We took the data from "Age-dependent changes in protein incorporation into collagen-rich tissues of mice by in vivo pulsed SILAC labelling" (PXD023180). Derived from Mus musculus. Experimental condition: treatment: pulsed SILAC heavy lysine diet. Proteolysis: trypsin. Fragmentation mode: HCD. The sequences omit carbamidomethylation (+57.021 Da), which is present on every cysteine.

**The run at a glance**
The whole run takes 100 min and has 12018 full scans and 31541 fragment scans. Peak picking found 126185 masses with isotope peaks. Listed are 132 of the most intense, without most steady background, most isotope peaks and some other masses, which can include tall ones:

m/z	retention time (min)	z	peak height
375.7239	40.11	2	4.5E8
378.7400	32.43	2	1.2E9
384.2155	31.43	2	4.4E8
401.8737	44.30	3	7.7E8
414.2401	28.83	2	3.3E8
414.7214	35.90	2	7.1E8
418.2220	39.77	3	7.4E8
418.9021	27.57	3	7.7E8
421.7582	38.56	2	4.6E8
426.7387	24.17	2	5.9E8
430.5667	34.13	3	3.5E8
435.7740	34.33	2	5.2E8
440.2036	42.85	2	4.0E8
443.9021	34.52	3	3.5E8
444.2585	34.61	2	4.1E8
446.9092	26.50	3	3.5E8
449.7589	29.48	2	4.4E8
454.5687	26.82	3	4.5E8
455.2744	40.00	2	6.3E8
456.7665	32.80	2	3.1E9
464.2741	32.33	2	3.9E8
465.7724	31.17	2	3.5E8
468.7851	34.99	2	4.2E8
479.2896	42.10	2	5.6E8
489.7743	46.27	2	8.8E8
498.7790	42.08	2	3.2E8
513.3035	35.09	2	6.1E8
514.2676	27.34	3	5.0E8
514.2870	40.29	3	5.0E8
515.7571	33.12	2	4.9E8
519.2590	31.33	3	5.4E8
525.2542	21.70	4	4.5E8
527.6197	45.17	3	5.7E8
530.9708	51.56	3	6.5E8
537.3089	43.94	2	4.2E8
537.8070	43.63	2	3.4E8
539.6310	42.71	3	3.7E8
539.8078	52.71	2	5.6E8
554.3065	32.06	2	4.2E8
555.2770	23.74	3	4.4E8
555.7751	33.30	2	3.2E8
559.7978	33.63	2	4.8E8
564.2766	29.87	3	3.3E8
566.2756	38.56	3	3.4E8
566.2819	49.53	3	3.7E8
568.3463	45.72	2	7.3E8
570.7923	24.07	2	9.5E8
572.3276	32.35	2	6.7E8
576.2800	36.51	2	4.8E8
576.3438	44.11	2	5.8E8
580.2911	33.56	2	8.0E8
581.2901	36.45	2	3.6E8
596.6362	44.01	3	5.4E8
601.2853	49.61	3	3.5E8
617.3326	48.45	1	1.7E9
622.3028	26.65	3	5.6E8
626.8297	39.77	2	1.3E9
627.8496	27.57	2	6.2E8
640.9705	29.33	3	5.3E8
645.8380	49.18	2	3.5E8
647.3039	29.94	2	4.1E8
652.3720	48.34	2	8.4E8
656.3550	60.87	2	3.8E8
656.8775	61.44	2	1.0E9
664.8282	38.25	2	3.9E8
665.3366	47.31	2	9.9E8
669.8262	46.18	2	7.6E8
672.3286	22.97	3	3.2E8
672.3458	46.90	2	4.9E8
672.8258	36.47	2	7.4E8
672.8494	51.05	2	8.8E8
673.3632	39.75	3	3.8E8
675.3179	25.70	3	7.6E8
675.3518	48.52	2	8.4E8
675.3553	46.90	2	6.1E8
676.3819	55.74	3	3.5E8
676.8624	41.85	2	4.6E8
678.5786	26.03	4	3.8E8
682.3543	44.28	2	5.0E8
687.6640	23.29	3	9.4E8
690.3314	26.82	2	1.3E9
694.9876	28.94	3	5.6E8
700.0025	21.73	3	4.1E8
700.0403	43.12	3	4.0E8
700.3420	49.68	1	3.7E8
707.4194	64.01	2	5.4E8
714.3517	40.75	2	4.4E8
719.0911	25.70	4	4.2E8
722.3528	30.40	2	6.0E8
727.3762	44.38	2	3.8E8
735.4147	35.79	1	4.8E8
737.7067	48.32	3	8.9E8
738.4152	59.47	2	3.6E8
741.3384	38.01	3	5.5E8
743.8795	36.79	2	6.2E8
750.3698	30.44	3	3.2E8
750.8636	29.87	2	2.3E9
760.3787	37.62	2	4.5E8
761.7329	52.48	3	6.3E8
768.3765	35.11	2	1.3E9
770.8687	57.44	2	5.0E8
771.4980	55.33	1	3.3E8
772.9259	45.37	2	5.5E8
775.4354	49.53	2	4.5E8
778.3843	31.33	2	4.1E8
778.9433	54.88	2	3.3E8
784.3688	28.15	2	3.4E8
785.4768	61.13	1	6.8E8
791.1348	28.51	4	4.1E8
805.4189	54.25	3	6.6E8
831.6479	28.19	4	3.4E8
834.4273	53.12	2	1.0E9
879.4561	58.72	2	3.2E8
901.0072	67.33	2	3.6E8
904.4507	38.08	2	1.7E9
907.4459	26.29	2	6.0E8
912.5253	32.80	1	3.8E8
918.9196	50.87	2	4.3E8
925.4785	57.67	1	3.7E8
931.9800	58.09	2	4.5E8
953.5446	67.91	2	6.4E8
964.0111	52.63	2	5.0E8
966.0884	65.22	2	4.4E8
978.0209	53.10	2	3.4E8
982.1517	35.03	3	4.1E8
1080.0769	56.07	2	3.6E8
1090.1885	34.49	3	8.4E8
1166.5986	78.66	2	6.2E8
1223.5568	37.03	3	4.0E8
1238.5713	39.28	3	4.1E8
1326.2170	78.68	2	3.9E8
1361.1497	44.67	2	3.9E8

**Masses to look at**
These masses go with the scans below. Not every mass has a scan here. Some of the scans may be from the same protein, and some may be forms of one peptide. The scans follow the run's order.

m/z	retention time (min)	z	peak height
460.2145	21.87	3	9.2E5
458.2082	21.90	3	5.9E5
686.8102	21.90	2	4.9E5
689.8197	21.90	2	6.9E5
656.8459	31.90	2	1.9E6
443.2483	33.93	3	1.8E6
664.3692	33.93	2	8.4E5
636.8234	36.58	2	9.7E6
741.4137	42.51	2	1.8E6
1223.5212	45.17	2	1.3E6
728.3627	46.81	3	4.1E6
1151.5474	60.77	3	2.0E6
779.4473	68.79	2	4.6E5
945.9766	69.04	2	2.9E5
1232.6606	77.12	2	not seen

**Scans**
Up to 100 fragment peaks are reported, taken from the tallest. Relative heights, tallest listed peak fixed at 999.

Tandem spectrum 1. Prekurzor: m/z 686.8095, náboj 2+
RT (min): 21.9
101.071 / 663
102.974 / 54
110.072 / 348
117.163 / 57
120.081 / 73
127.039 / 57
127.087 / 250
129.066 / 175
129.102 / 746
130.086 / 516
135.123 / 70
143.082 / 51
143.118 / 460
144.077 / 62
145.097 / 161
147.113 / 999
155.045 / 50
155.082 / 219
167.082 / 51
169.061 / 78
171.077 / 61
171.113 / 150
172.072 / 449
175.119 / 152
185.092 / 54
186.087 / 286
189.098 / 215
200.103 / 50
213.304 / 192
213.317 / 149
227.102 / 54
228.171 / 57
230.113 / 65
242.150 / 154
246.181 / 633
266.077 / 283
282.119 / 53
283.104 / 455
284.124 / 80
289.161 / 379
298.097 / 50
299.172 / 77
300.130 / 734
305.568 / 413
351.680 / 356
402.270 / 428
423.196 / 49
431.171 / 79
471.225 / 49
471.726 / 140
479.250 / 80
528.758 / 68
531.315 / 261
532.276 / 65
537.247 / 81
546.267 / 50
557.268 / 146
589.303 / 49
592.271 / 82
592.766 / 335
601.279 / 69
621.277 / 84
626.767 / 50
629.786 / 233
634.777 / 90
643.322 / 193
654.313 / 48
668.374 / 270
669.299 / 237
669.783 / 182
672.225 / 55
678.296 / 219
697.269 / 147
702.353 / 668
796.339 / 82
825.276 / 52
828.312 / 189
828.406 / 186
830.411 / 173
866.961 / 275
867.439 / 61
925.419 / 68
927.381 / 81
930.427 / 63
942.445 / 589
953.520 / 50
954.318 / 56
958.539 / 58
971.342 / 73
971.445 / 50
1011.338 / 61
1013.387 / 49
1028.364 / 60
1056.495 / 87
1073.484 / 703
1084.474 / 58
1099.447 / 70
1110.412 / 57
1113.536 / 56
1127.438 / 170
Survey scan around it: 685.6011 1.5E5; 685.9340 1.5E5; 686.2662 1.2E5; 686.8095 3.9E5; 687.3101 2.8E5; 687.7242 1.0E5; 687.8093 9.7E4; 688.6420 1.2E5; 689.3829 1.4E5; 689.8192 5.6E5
Matches:
#1 NGQMNCHEGVVK	very strong
From: Ribonuclease 4 (Rnase4, Q9JJH1)
Ions assigned:
101.071 immonium Q
110.072 immonium H
129.102 y1-18
130.086 y1-17
144.077 a2
147.113 y1
155.045 b2-17
172.072 b2
186.087 internal GQ
228.171 y2-18
246.181 y2
282.119 b3-18
283.104 b3-17
298.097 internal CH
300.130 b3
402.270 y4
423.196 internal HEGV
431.171 b4
471.726 y8^2
531.315 y5
537.247 y9^2
592.271 y10-18^2
592.766 y10-17^2
601.279 y10^2
621.277 y11-17^2
629.786 y11^2
668.374 y6
678.296 parent-17^2
825.276 b7-17
828.406 y7
925.419 y8-17
942.445 y8
954.318 b8-17
971.342 b8
1011.338 b9-17
1028.364 b9
1073.484 y9
1099.447 a10
1110.412 b10-17
1127.438 b10

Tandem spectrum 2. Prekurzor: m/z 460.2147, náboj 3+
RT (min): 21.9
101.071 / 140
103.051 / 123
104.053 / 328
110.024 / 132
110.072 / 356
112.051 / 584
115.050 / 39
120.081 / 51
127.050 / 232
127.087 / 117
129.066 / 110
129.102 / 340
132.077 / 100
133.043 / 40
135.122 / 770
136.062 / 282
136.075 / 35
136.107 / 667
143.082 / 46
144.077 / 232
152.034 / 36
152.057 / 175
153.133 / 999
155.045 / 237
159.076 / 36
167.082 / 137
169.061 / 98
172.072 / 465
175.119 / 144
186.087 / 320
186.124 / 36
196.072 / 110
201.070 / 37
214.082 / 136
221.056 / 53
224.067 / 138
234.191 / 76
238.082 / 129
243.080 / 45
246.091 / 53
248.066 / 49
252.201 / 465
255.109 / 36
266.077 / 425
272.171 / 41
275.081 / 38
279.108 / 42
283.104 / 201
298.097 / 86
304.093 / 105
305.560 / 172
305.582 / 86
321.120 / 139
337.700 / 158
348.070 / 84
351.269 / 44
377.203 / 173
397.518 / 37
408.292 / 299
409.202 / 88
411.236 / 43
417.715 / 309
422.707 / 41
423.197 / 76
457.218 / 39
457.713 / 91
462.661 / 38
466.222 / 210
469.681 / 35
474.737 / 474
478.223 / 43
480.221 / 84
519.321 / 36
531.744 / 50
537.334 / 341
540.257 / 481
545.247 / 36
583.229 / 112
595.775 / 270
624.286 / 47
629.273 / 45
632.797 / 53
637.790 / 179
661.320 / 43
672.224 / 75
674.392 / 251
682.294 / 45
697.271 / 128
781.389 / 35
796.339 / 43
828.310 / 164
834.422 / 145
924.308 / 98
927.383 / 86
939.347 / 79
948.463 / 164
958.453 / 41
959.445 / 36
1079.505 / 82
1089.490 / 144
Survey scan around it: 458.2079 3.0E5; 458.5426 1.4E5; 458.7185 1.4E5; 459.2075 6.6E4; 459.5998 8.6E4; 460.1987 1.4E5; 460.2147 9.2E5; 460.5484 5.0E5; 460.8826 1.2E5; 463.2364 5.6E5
Compared with scan 1, this peptide measures about 6.02 Da heavier. Shared peaks include that scan's b2. Shifted by that mass: scan 1's y1 to 153.133, y2 to 252.201, y4 to 408.292, y5 to 537.334, y6 to 674.392.
Matches:
#1 NGQMNCHEGVVK(+6.02)	very strong
From: Ribonuclease 4 (Rnase4, Q9JJH1)
Ions assigned:
101.071 immonium Q
104.053 immonium M
110.072 immonium H
133.043 immonium C(cam)
135.122 y1-18
136.107 y1-17
144.077 a2
153.133 y1
155.045 b2-17
172.072 b2
186.087 internal GQ
234.191 y2-18
246.091 internal MN
252.201 y2
275.081 internal NC
283.104 b3-17
298.097 internal CH
337.700 y6^2
351.269 y3
408.292 y4
409.202 y7-17^2
417.715 y7^2
423.197 internal HEGV
466.222 y8-17^2
474.737 y8^2
519.321 y5-18
531.744 y9-17^2
537.334 y5
540.257 y9^2
595.775 y10-17^2
624.286 y11-17^2
632.797 y11^2
674.392 y6
834.422 y7
948.463 y8
1079.505 y9

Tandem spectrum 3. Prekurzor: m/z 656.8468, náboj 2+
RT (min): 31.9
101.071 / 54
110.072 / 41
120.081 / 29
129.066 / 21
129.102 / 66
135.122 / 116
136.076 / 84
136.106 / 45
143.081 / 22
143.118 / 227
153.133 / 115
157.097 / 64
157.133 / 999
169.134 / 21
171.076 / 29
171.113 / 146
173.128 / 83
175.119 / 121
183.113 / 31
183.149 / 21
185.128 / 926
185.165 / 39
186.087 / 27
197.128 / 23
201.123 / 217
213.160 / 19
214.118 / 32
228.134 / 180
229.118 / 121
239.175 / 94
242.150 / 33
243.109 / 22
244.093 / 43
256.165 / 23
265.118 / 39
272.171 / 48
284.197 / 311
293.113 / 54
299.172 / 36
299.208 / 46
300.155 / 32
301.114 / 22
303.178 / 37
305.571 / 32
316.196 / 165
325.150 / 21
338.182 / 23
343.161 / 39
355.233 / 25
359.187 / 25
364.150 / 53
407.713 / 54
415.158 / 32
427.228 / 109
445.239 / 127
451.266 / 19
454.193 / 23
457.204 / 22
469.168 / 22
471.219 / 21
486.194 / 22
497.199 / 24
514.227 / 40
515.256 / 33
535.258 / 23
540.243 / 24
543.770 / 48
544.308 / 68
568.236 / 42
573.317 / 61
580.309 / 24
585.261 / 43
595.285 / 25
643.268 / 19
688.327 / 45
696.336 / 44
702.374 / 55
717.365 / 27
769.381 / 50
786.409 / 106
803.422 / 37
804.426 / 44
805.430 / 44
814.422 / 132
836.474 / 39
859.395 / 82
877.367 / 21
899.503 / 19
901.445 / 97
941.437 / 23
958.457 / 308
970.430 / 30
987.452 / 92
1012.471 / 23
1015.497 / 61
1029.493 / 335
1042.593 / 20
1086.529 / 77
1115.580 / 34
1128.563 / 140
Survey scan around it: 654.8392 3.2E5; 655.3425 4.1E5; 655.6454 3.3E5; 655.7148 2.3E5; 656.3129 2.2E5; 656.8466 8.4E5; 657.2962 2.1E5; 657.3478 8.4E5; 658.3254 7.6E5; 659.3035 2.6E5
Matches:
#1 AIVAGDQNVEYK(+6.02)	very strong
From: Four and a half LIM domains protein 1 (Fhl1, P97447)
Ions assigned:
101.071 immonium Q
129.066 internal AG
135.122 y1-18
136.076 immonium Y
136.106 y1-17
143.118 internal VA-28
153.133 y1
157.133 a2
171.113 internal VA
185.128 b2
185.165 internal IV-28
201.123 internal VE-28
213.160 internal IV
214.118 internal NV
228.134 internal VAG
229.118 internal VE
243.109 internal QN
244.093 internal DQ
265.118 internal EY-28
284.197 b3
293.113 internal EY
299.172 y2-17
301.114 internal GDQ
316.196 y2
325.150 internal NVE-18
343.161 internal NVE
355.233 b4
415.158 internal GDQN
427.228 y3-18
445.239 y3
457.204 internal DQNV
471.219 y8-17^2
515.256 y9^2
544.308 y4
769.381 b8
786.409 y6
941.437 y8-17
958.457 y8
1012.471 y9-17
1029.493 y9
1128.563 y10

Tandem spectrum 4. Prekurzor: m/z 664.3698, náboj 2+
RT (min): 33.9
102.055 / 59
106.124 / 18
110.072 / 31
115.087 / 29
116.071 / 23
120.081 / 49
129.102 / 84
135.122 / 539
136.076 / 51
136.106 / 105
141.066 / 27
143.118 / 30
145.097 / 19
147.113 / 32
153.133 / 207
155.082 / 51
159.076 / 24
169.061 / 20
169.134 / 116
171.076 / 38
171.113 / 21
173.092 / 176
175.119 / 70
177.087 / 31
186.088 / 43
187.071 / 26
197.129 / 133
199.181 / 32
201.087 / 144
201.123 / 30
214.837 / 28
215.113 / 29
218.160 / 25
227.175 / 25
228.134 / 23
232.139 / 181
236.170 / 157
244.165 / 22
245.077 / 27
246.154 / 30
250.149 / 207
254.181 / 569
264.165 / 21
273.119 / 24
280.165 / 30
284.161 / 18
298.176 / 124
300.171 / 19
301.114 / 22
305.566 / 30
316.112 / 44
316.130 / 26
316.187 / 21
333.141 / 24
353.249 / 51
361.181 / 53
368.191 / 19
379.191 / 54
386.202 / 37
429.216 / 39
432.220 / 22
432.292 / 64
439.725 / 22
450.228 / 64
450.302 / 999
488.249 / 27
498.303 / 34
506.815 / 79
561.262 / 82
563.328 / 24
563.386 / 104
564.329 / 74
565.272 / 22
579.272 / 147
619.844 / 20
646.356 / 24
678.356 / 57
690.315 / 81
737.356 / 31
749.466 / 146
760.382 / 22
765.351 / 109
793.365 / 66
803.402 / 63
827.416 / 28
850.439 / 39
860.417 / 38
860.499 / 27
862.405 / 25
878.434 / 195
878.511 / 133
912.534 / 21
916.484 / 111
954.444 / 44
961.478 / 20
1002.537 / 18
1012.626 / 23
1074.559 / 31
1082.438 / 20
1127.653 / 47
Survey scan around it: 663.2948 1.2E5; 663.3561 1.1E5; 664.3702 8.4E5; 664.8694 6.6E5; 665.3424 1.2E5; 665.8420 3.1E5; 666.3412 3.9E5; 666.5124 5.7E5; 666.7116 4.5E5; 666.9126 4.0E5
Matches:
#1 AEDK(+6.02)EWIPVTK(+6.02)	very strong
From: Small ribosomal subunit protein uS5 (Rps2, P25444)
Ions assigned:
102.055 immonium E
135.122 y1-18
136.106 y1-17
153.133 y1
169.134 internal PV-28
173.092 a2
197.129 internal PV
201.087 b2
201.123 internal VT
236.170 y2-18
245.077 internal ED
246.154 internal K(+6.02)E-18
250.149 internal DK(+6.02)
254.181 y2
264.165 internal K(+6.02)E
280.165 internal PVT-18
298.176 internal PVT
300.171 internal WI
316.112 b3
316.130 internal EW
353.249 y3
361.181 internal EDK(+6.02)-18
379.191 internal EDK(+6.02)
429.216 internal EWI
432.220 b4-18
432.292 y4-18
439.725 b7^2
450.228 b4
450.302 y4
488.249 b8^2
498.303 y8-17^2
506.815 y8^2
561.262 b5-18
563.328 internal K(+6.02)EWI
563.386 y5
564.329 y9^2
565.272 internal DK(+6.02)EW
579.272 b5
619.844 y10-18^2
737.356 a6
749.466 y6
765.351 b6
850.439 a7
860.417 b7-18
860.499 y7-18
878.434 b7
878.511 y7
1012.626 y8
1074.559 b9
1127.653 y9

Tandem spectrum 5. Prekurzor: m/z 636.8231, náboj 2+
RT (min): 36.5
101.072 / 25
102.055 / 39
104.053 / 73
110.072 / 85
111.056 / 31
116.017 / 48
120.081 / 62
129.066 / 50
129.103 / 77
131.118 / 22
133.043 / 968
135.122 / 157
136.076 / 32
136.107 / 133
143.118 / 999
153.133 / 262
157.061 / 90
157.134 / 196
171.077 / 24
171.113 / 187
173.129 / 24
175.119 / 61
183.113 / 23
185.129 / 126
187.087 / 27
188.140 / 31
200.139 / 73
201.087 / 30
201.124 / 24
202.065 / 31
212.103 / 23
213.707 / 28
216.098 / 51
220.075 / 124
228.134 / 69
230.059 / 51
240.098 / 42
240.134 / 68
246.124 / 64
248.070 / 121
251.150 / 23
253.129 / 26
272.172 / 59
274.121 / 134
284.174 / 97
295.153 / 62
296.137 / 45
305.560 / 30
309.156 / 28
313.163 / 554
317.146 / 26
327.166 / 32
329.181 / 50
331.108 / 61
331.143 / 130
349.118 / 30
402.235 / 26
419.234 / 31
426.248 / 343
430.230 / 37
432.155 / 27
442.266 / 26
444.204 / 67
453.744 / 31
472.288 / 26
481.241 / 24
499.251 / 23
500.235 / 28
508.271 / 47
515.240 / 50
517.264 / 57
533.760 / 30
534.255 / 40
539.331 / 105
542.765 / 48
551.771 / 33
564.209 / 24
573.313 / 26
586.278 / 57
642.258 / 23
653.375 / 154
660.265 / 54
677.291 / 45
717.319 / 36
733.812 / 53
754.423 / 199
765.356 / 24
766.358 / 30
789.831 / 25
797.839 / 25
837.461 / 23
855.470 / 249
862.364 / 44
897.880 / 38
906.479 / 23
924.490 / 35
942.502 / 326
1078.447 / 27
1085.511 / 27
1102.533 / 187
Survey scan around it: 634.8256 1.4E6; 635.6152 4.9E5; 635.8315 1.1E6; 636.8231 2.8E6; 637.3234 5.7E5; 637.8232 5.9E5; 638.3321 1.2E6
Matches:
#1 GICSTTNILCK(+6.02)	very strong
From: Ribonuclease 4 (Rnase4, Q9JJH1)
Ions assigned:
133.043 immonium C(cam)
135.122 y1-18
136.107 y1-17
143.118 a2
153.133 y1
171.113 b2
200.139 internal NI-28
216.098 internal TN
220.075 internal CS-28
228.134 internal NI
230.059 internal CS-18
246.124 internal IC-28
248.070 internal CS
274.121 internal IC
295.153 y2-18
296.137 y2-17
313.163 y2
317.146 internal TTN
329.181 internal TNI
331.108 internal CST-18
331.143 b3
349.118 internal CST
419.234 y7-18^2
426.248 y3
430.230 internal TTNI
442.266 internal TNIL
539.331 y4
542.765 y9-18^2
551.771 y9^2
653.375 y5
754.423 y6
837.461 y7-18
855.470 y7
924.490 y8-18
942.502 y8
1085.511 y9-17
1102.533 y9

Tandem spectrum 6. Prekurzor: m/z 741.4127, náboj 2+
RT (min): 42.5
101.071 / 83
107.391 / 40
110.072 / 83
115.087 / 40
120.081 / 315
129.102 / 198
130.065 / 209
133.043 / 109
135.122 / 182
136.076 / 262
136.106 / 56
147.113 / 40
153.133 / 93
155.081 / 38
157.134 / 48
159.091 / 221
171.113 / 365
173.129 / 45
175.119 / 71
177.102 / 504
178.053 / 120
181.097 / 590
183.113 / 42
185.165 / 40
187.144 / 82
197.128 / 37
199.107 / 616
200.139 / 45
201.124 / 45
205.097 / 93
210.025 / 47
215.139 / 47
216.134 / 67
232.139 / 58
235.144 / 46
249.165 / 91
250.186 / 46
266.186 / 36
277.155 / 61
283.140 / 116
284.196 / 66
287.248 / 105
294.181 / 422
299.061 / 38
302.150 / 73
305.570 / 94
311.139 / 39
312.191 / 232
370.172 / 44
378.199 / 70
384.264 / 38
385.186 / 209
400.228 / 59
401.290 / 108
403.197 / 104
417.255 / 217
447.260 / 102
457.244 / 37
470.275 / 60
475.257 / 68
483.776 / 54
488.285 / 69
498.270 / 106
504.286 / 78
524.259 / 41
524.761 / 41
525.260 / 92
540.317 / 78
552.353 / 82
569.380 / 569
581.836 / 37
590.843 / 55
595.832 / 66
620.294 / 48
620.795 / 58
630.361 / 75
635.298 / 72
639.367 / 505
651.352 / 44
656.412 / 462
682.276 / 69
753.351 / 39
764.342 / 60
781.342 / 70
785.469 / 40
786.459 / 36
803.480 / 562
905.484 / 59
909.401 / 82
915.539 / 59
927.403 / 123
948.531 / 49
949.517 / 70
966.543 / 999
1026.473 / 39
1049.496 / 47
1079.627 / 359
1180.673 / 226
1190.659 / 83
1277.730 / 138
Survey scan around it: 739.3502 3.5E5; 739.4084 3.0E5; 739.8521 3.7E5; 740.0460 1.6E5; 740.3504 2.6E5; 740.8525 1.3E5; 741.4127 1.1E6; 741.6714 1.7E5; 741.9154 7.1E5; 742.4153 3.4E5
Matches:
#1 GFPTIYFSPANK(+6.02)K(+6.02)	very strong
From: Protein disulfide-isomerase A3 (Pdia3, P27773)
Ions assigned:
120.081 immonium F
135.122 y1-18
136.076 immonium Y
136.106 y1-17
153.133 y1
171.113 internal PT-28
177.102 a2
181.097 internal PT-18
187.144 internal TI-28
197.128 internal TI-18
199.107 internal PT
205.097 b2
215.139 internal TI
249.165 internal NK(+6.02)
277.155 internal IY
283.140 internal PAN
287.248 y2
294.181 internal PTI-18
302.150 b3
311.139 internal YF
312.191 internal PTI
370.172 internal SPAN
378.199 internal TIY
384.264 y3-17
385.186 b4-18
401.290 y3
403.197 b4
417.255 internal PANK(+6.02)
475.257 internal PTIY
483.776 y8^2
498.270 b5-18
540.317 y9^2
552.353 y5-17
569.380 y5
581.836 y10-18^2
590.843 y10^2
630.361 y11-18^2
639.367 y11^2
656.412 y6
785.469 y7-18
786.459 y7-17
803.480 y7
948.531 y8-18
949.517 y8-17
966.543 y8
1079.627 y9
1180.673 y10
1277.730 y11

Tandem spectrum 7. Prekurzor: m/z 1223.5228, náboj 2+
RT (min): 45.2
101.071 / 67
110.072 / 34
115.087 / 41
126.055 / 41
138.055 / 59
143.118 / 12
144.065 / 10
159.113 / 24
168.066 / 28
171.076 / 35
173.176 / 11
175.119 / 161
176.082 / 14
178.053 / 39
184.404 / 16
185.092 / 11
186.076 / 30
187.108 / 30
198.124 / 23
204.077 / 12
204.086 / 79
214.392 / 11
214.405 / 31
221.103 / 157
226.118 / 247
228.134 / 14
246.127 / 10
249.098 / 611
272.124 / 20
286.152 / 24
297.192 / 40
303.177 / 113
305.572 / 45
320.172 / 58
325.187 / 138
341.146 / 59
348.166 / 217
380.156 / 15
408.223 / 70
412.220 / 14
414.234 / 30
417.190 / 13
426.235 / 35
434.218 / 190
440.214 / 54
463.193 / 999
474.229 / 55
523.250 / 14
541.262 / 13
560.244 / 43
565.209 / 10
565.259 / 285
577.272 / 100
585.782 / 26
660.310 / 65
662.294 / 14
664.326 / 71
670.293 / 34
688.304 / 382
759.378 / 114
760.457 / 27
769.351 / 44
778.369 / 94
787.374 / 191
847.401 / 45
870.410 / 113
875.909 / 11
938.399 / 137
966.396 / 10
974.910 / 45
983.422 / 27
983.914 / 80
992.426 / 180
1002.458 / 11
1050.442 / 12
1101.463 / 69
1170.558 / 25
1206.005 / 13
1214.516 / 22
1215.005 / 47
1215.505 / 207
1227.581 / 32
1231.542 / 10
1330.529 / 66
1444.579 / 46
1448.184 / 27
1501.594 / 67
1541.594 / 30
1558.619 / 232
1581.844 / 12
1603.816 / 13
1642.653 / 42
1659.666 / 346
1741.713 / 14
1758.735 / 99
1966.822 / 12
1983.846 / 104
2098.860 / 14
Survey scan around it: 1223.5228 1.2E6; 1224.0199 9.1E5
Matches:
#1 (-17.03)-QHVDPQVTGGNDNYCNVMMQR	very strong
From: a variant or close relative of Ribonuclease 4 (Rnase4, Q9JJH1)
Ions assigned:
101.071 immonium Q
110.072 immonium H
175.119 y1
198.124 internal PQ-28
221.103 a2
226.118 internal PQ
228.134 internal QV
249.098 b2
286.152 y2-17
303.177 y2
320.172 a3
325.187 internal PQV
341.146 internal DPQ
348.166 b3
417.190 y3-17
426.235 internal PQVT
434.218 y3
440.214 internal VDPQ
463.193 b4
560.244 b5
565.259 y4
660.310 a6
664.326 y5
670.293 b6-18
688.304 b6
759.378 a7
778.369 y6
787.374 b7
870.410 b8-18
938.399 y7
983.422 y17-18^2
983.914 y17-17^2
992.426 y17^2
1002.458 b10
1101.463 y8
1214.516 parent-18^2
1215.005 parent-17^2
1215.505 y9
1231.542 b12
1330.529 y10
1444.579 y11
1501.594 y12
1541.594 y13-17
1558.619 y13
1642.653 y14-17
1659.666 y14
1741.713 y15-17
1758.735 y15
1966.822 y17-17
1983.846 y17
2098.860 y18

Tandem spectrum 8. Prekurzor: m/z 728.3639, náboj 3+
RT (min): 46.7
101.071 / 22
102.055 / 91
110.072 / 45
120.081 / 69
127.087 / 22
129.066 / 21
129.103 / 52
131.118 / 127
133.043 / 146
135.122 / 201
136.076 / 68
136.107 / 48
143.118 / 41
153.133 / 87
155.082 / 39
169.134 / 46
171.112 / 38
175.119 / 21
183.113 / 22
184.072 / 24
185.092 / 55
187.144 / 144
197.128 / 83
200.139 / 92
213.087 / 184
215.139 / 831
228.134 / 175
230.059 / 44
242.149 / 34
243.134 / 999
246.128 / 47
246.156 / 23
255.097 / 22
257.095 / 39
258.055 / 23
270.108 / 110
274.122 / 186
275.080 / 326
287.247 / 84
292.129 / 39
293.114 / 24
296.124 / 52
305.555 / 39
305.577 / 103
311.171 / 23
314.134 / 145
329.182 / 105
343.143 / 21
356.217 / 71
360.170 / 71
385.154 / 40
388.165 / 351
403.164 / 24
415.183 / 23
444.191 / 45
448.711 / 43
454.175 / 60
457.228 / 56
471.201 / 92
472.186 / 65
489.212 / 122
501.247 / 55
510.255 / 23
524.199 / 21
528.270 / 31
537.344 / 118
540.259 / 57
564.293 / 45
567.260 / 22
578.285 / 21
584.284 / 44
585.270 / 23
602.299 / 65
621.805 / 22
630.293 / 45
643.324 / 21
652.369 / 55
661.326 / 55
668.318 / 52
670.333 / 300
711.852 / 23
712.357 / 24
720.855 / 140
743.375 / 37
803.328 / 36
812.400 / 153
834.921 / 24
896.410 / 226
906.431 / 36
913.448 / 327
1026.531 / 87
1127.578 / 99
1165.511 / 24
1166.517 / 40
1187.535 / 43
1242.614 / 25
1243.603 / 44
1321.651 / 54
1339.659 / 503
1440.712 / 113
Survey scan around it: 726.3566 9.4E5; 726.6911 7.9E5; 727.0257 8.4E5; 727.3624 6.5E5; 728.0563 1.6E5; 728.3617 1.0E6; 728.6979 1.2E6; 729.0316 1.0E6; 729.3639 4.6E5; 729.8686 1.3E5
Matches:
#1 LEICNLTPDTLTCDSYK(+6.02)K(+6.02)	very strong
From: Calpain-2 catalytic subunit (Capn2, O08529)
Ions assigned:
102.055 immonium E
133.043 immonium C(cam)
135.122 y1-18
136.076 immonium Y
136.107 y1-17
153.133 y1
185.092 internal PD-28
200.139 internal NL-28
213.087 internal PD
215.139 a2
228.134 internal NL
243.134 b2
246.128 internal IC-28
274.122 internal IC
275.080 internal CN
287.247 y2
296.124 internal TPD-18
311.171 internal NLT-18
314.134 internal TPD
329.182 internal NLT
356.217 b3
385.154 internal EIC-18
388.165 internal ICN
403.164 internal EIC
415.183 internal TPDT
448.711 y7-17^2
457.228 y7^2
489.212 internal CNLT
501.247 internal ICNL
528.270 internal PDTLT
537.344 y4
564.293 y9^2
602.299 a5
621.805 y10^2
630.293 b5
652.369 y5
661.326 y11-18^2
670.333 y11^2
711.852 y12-18^2
712.357 y12-18^2 M+1
720.855 y12^2
743.375 b6
812.400 y6
913.448 y7
1026.531 y8
1127.578 y9
1242.614 y10
1321.651 y11-18
1339.659 y11
1440.712 y12

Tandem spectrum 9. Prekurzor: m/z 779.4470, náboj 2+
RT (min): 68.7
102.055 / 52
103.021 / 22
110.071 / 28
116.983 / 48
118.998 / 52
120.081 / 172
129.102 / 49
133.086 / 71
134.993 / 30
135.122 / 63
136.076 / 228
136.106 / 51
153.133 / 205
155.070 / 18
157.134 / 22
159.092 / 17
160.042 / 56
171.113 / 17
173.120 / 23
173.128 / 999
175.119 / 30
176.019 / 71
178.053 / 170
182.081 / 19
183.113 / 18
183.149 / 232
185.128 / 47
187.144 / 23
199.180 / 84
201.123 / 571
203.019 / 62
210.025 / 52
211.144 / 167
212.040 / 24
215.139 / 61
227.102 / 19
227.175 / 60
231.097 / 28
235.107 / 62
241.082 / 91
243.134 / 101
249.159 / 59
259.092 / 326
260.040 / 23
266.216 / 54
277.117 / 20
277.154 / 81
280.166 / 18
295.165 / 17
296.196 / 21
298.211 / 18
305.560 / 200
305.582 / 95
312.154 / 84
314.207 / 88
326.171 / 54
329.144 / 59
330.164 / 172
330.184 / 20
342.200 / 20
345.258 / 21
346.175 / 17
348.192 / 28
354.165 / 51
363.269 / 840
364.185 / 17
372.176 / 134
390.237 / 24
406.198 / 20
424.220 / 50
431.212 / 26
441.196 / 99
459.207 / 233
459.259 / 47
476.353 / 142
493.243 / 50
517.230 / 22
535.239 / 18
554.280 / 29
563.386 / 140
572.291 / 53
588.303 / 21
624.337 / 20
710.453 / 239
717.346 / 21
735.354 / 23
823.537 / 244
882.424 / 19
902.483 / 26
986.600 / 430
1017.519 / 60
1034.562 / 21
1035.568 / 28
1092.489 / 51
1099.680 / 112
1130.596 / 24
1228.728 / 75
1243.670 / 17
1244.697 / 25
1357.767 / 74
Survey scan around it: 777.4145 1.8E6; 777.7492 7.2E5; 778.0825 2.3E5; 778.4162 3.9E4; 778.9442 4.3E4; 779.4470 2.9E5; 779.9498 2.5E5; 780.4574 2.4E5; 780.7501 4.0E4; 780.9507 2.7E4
Matches:
#1 SLEEIYLFSLPIK(+6.02)	very strong
From: Small ribosomal subunit protein uS5 (Rps2, P25444)
Ions assigned:
102.055 immonium E
120.081 immonium F
135.122 y1-18
136.076 immonium Y
136.106 y1-17
153.133 y1
173.128 a2
183.113 b2-18
183.149 internal LP-28
201.123 b2
211.144 internal LP
215.139 internal LE-28
231.097 internal EE-28
235.107 internal FS
241.082 internal EE-18
243.134 internal LE
249.159 internal IY-28
259.092 internal EE
266.216 y2
277.154 internal IY
312.154 b3-18
330.164 b3
330.184 internal LFS-18
345.258 y3-18
348.192 internal LFS
354.165 internal LEE-18
363.269 y3
372.176 internal LEE
390.237 internal IYL
406.198 internal EIY
424.220 internal YLF
431.212 a4
441.196 b4-18
459.207 b4
476.353 y4
535.239 internal EEIY
554.280 b5-18
563.386 y5
572.291 b5
710.453 y6
717.346 b6-18
735.354 b6
823.537 y7
986.600 y8
1099.680 y9
1228.728 y10
1357.767 y11

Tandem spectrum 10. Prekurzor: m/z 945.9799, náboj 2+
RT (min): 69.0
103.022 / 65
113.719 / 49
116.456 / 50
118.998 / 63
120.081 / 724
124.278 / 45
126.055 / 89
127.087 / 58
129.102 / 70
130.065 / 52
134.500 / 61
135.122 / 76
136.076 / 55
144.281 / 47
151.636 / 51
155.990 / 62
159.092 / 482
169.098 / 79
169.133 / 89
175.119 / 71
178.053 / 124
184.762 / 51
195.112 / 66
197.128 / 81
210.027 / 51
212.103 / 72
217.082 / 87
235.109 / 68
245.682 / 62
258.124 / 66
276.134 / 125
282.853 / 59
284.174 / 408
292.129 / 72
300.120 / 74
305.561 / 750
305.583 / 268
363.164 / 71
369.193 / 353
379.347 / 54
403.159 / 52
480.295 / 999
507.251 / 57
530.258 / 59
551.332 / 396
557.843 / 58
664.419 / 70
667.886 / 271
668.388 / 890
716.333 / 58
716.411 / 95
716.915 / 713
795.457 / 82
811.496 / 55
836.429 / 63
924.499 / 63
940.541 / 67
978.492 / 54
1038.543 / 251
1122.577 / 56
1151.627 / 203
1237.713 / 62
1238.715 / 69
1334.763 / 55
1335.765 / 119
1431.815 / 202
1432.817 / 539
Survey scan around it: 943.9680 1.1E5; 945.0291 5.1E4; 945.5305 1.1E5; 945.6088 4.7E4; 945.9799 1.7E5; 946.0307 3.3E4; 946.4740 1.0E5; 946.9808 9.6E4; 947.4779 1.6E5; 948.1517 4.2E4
Matches:
#1 AGFSETFLNEMIAPVMK(+6.02)	very strong
From: Prenylcysteine oxidase 1 (Pcyox1, Q9CQF9)
Ions assigned:
120.081 immonium F
135.122 y1-18
258.124 b3-18
276.134 b3
284.174 y2
292.129 internal GFS
363.164 b4
480.295 y4
551.332 y5
664.419 y6
795.457 y7
924.499 y8
1038.543 y9
1151.627 y10

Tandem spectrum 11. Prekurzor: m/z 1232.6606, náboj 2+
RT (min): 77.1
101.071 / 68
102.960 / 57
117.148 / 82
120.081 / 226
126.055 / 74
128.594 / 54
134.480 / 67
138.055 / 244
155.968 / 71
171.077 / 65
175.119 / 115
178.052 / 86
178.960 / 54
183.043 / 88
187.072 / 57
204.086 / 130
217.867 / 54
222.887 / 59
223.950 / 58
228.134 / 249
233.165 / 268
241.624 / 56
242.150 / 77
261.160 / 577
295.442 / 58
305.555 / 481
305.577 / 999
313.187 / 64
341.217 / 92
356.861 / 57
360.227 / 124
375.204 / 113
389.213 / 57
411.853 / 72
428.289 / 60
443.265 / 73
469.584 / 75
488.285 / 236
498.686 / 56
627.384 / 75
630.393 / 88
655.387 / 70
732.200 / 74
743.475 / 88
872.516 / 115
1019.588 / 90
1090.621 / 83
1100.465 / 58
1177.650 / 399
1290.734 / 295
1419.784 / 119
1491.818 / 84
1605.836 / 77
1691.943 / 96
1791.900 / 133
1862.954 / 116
Matches:
#1 LFVQLAGEDAEISAFELQTILR selected as M+1	very strong
From: Calpain-2 catalytic subunit (Capn2, O08529)
Ions assigned:
101.071 immonium Q
120.081 immonium F
175.119 y1
187.072 internal GE
228.134 internal VQ
233.165 a2
242.150 internal QL
261.160 b2
313.187 internal QLA
341.217 internal VQL
360.227 b3
375.204 internal FVQ
488.285 b4
630.393 y5
655.387 b6-17
743.475 y6
872.516 y7
1019.588 y8
1090.621 y9
1177.650 y10
1290.734 y11
1419.784 y12
1605.836 y14
1791.900 y16
1862.954 y17

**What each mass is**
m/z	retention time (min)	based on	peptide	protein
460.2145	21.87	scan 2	NGQMNCHEGVVK(+6.02)	Rnase4
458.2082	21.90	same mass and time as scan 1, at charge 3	NGQMNCHEGVVK	Rnase4
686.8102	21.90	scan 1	NGQMNCHEGVVK	Rnase4
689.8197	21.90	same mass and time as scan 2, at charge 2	NGQMNCHEGVVK(+6.02)	Rnase4
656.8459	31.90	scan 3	AIVAGDQNVEYK(+6.02)	Fhl1
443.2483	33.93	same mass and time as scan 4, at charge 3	AEDK(+6.02)EWIPVTK(+6.02)	Rps2
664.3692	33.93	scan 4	AEDK(+6.02)EWIPVTK(+6.02)	Rps2
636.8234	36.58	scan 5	GICSTTNILCK(+6.02)	Rnase4
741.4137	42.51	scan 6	GFPTIYFSPANK(+6.02)K(+6.02)	Pdia3
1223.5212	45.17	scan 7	(-17.03)-QHVDPQVTGGNDNYCNVMMQR	a variant or close relative of Rnase4
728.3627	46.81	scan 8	LEICNLTPDTLTCDSYK(+6.02)K(+6.02)	Capn2
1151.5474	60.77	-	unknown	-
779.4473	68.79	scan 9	SLEEIYLFSLPIK(+6.02)	Rps2
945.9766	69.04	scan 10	AGFSETFLNEMIAPVMK(+6.02)	Pcyox1
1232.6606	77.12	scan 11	LFVQLAGEDAEISAFELQTILR selected as M+1	Capn2

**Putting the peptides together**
- Scans 1, 2, 5 and 7: 3 peptides of Ribonuclease 4 (Rnase4, Q9JJH1) or of its close relatives.
- Scans 4 and 9: 2 peptides of Small ribosomal subunit protein uS5 (Rps2, P25444). These scans cover residues 55-65 and 77-89 of its 293 residues.
- Scans 8 and 11: 2 peptides of Calpain-2 catalytic subunit (Capn2, O08529). These scans cover residues 338-355 and 537-558 of its 700 residues.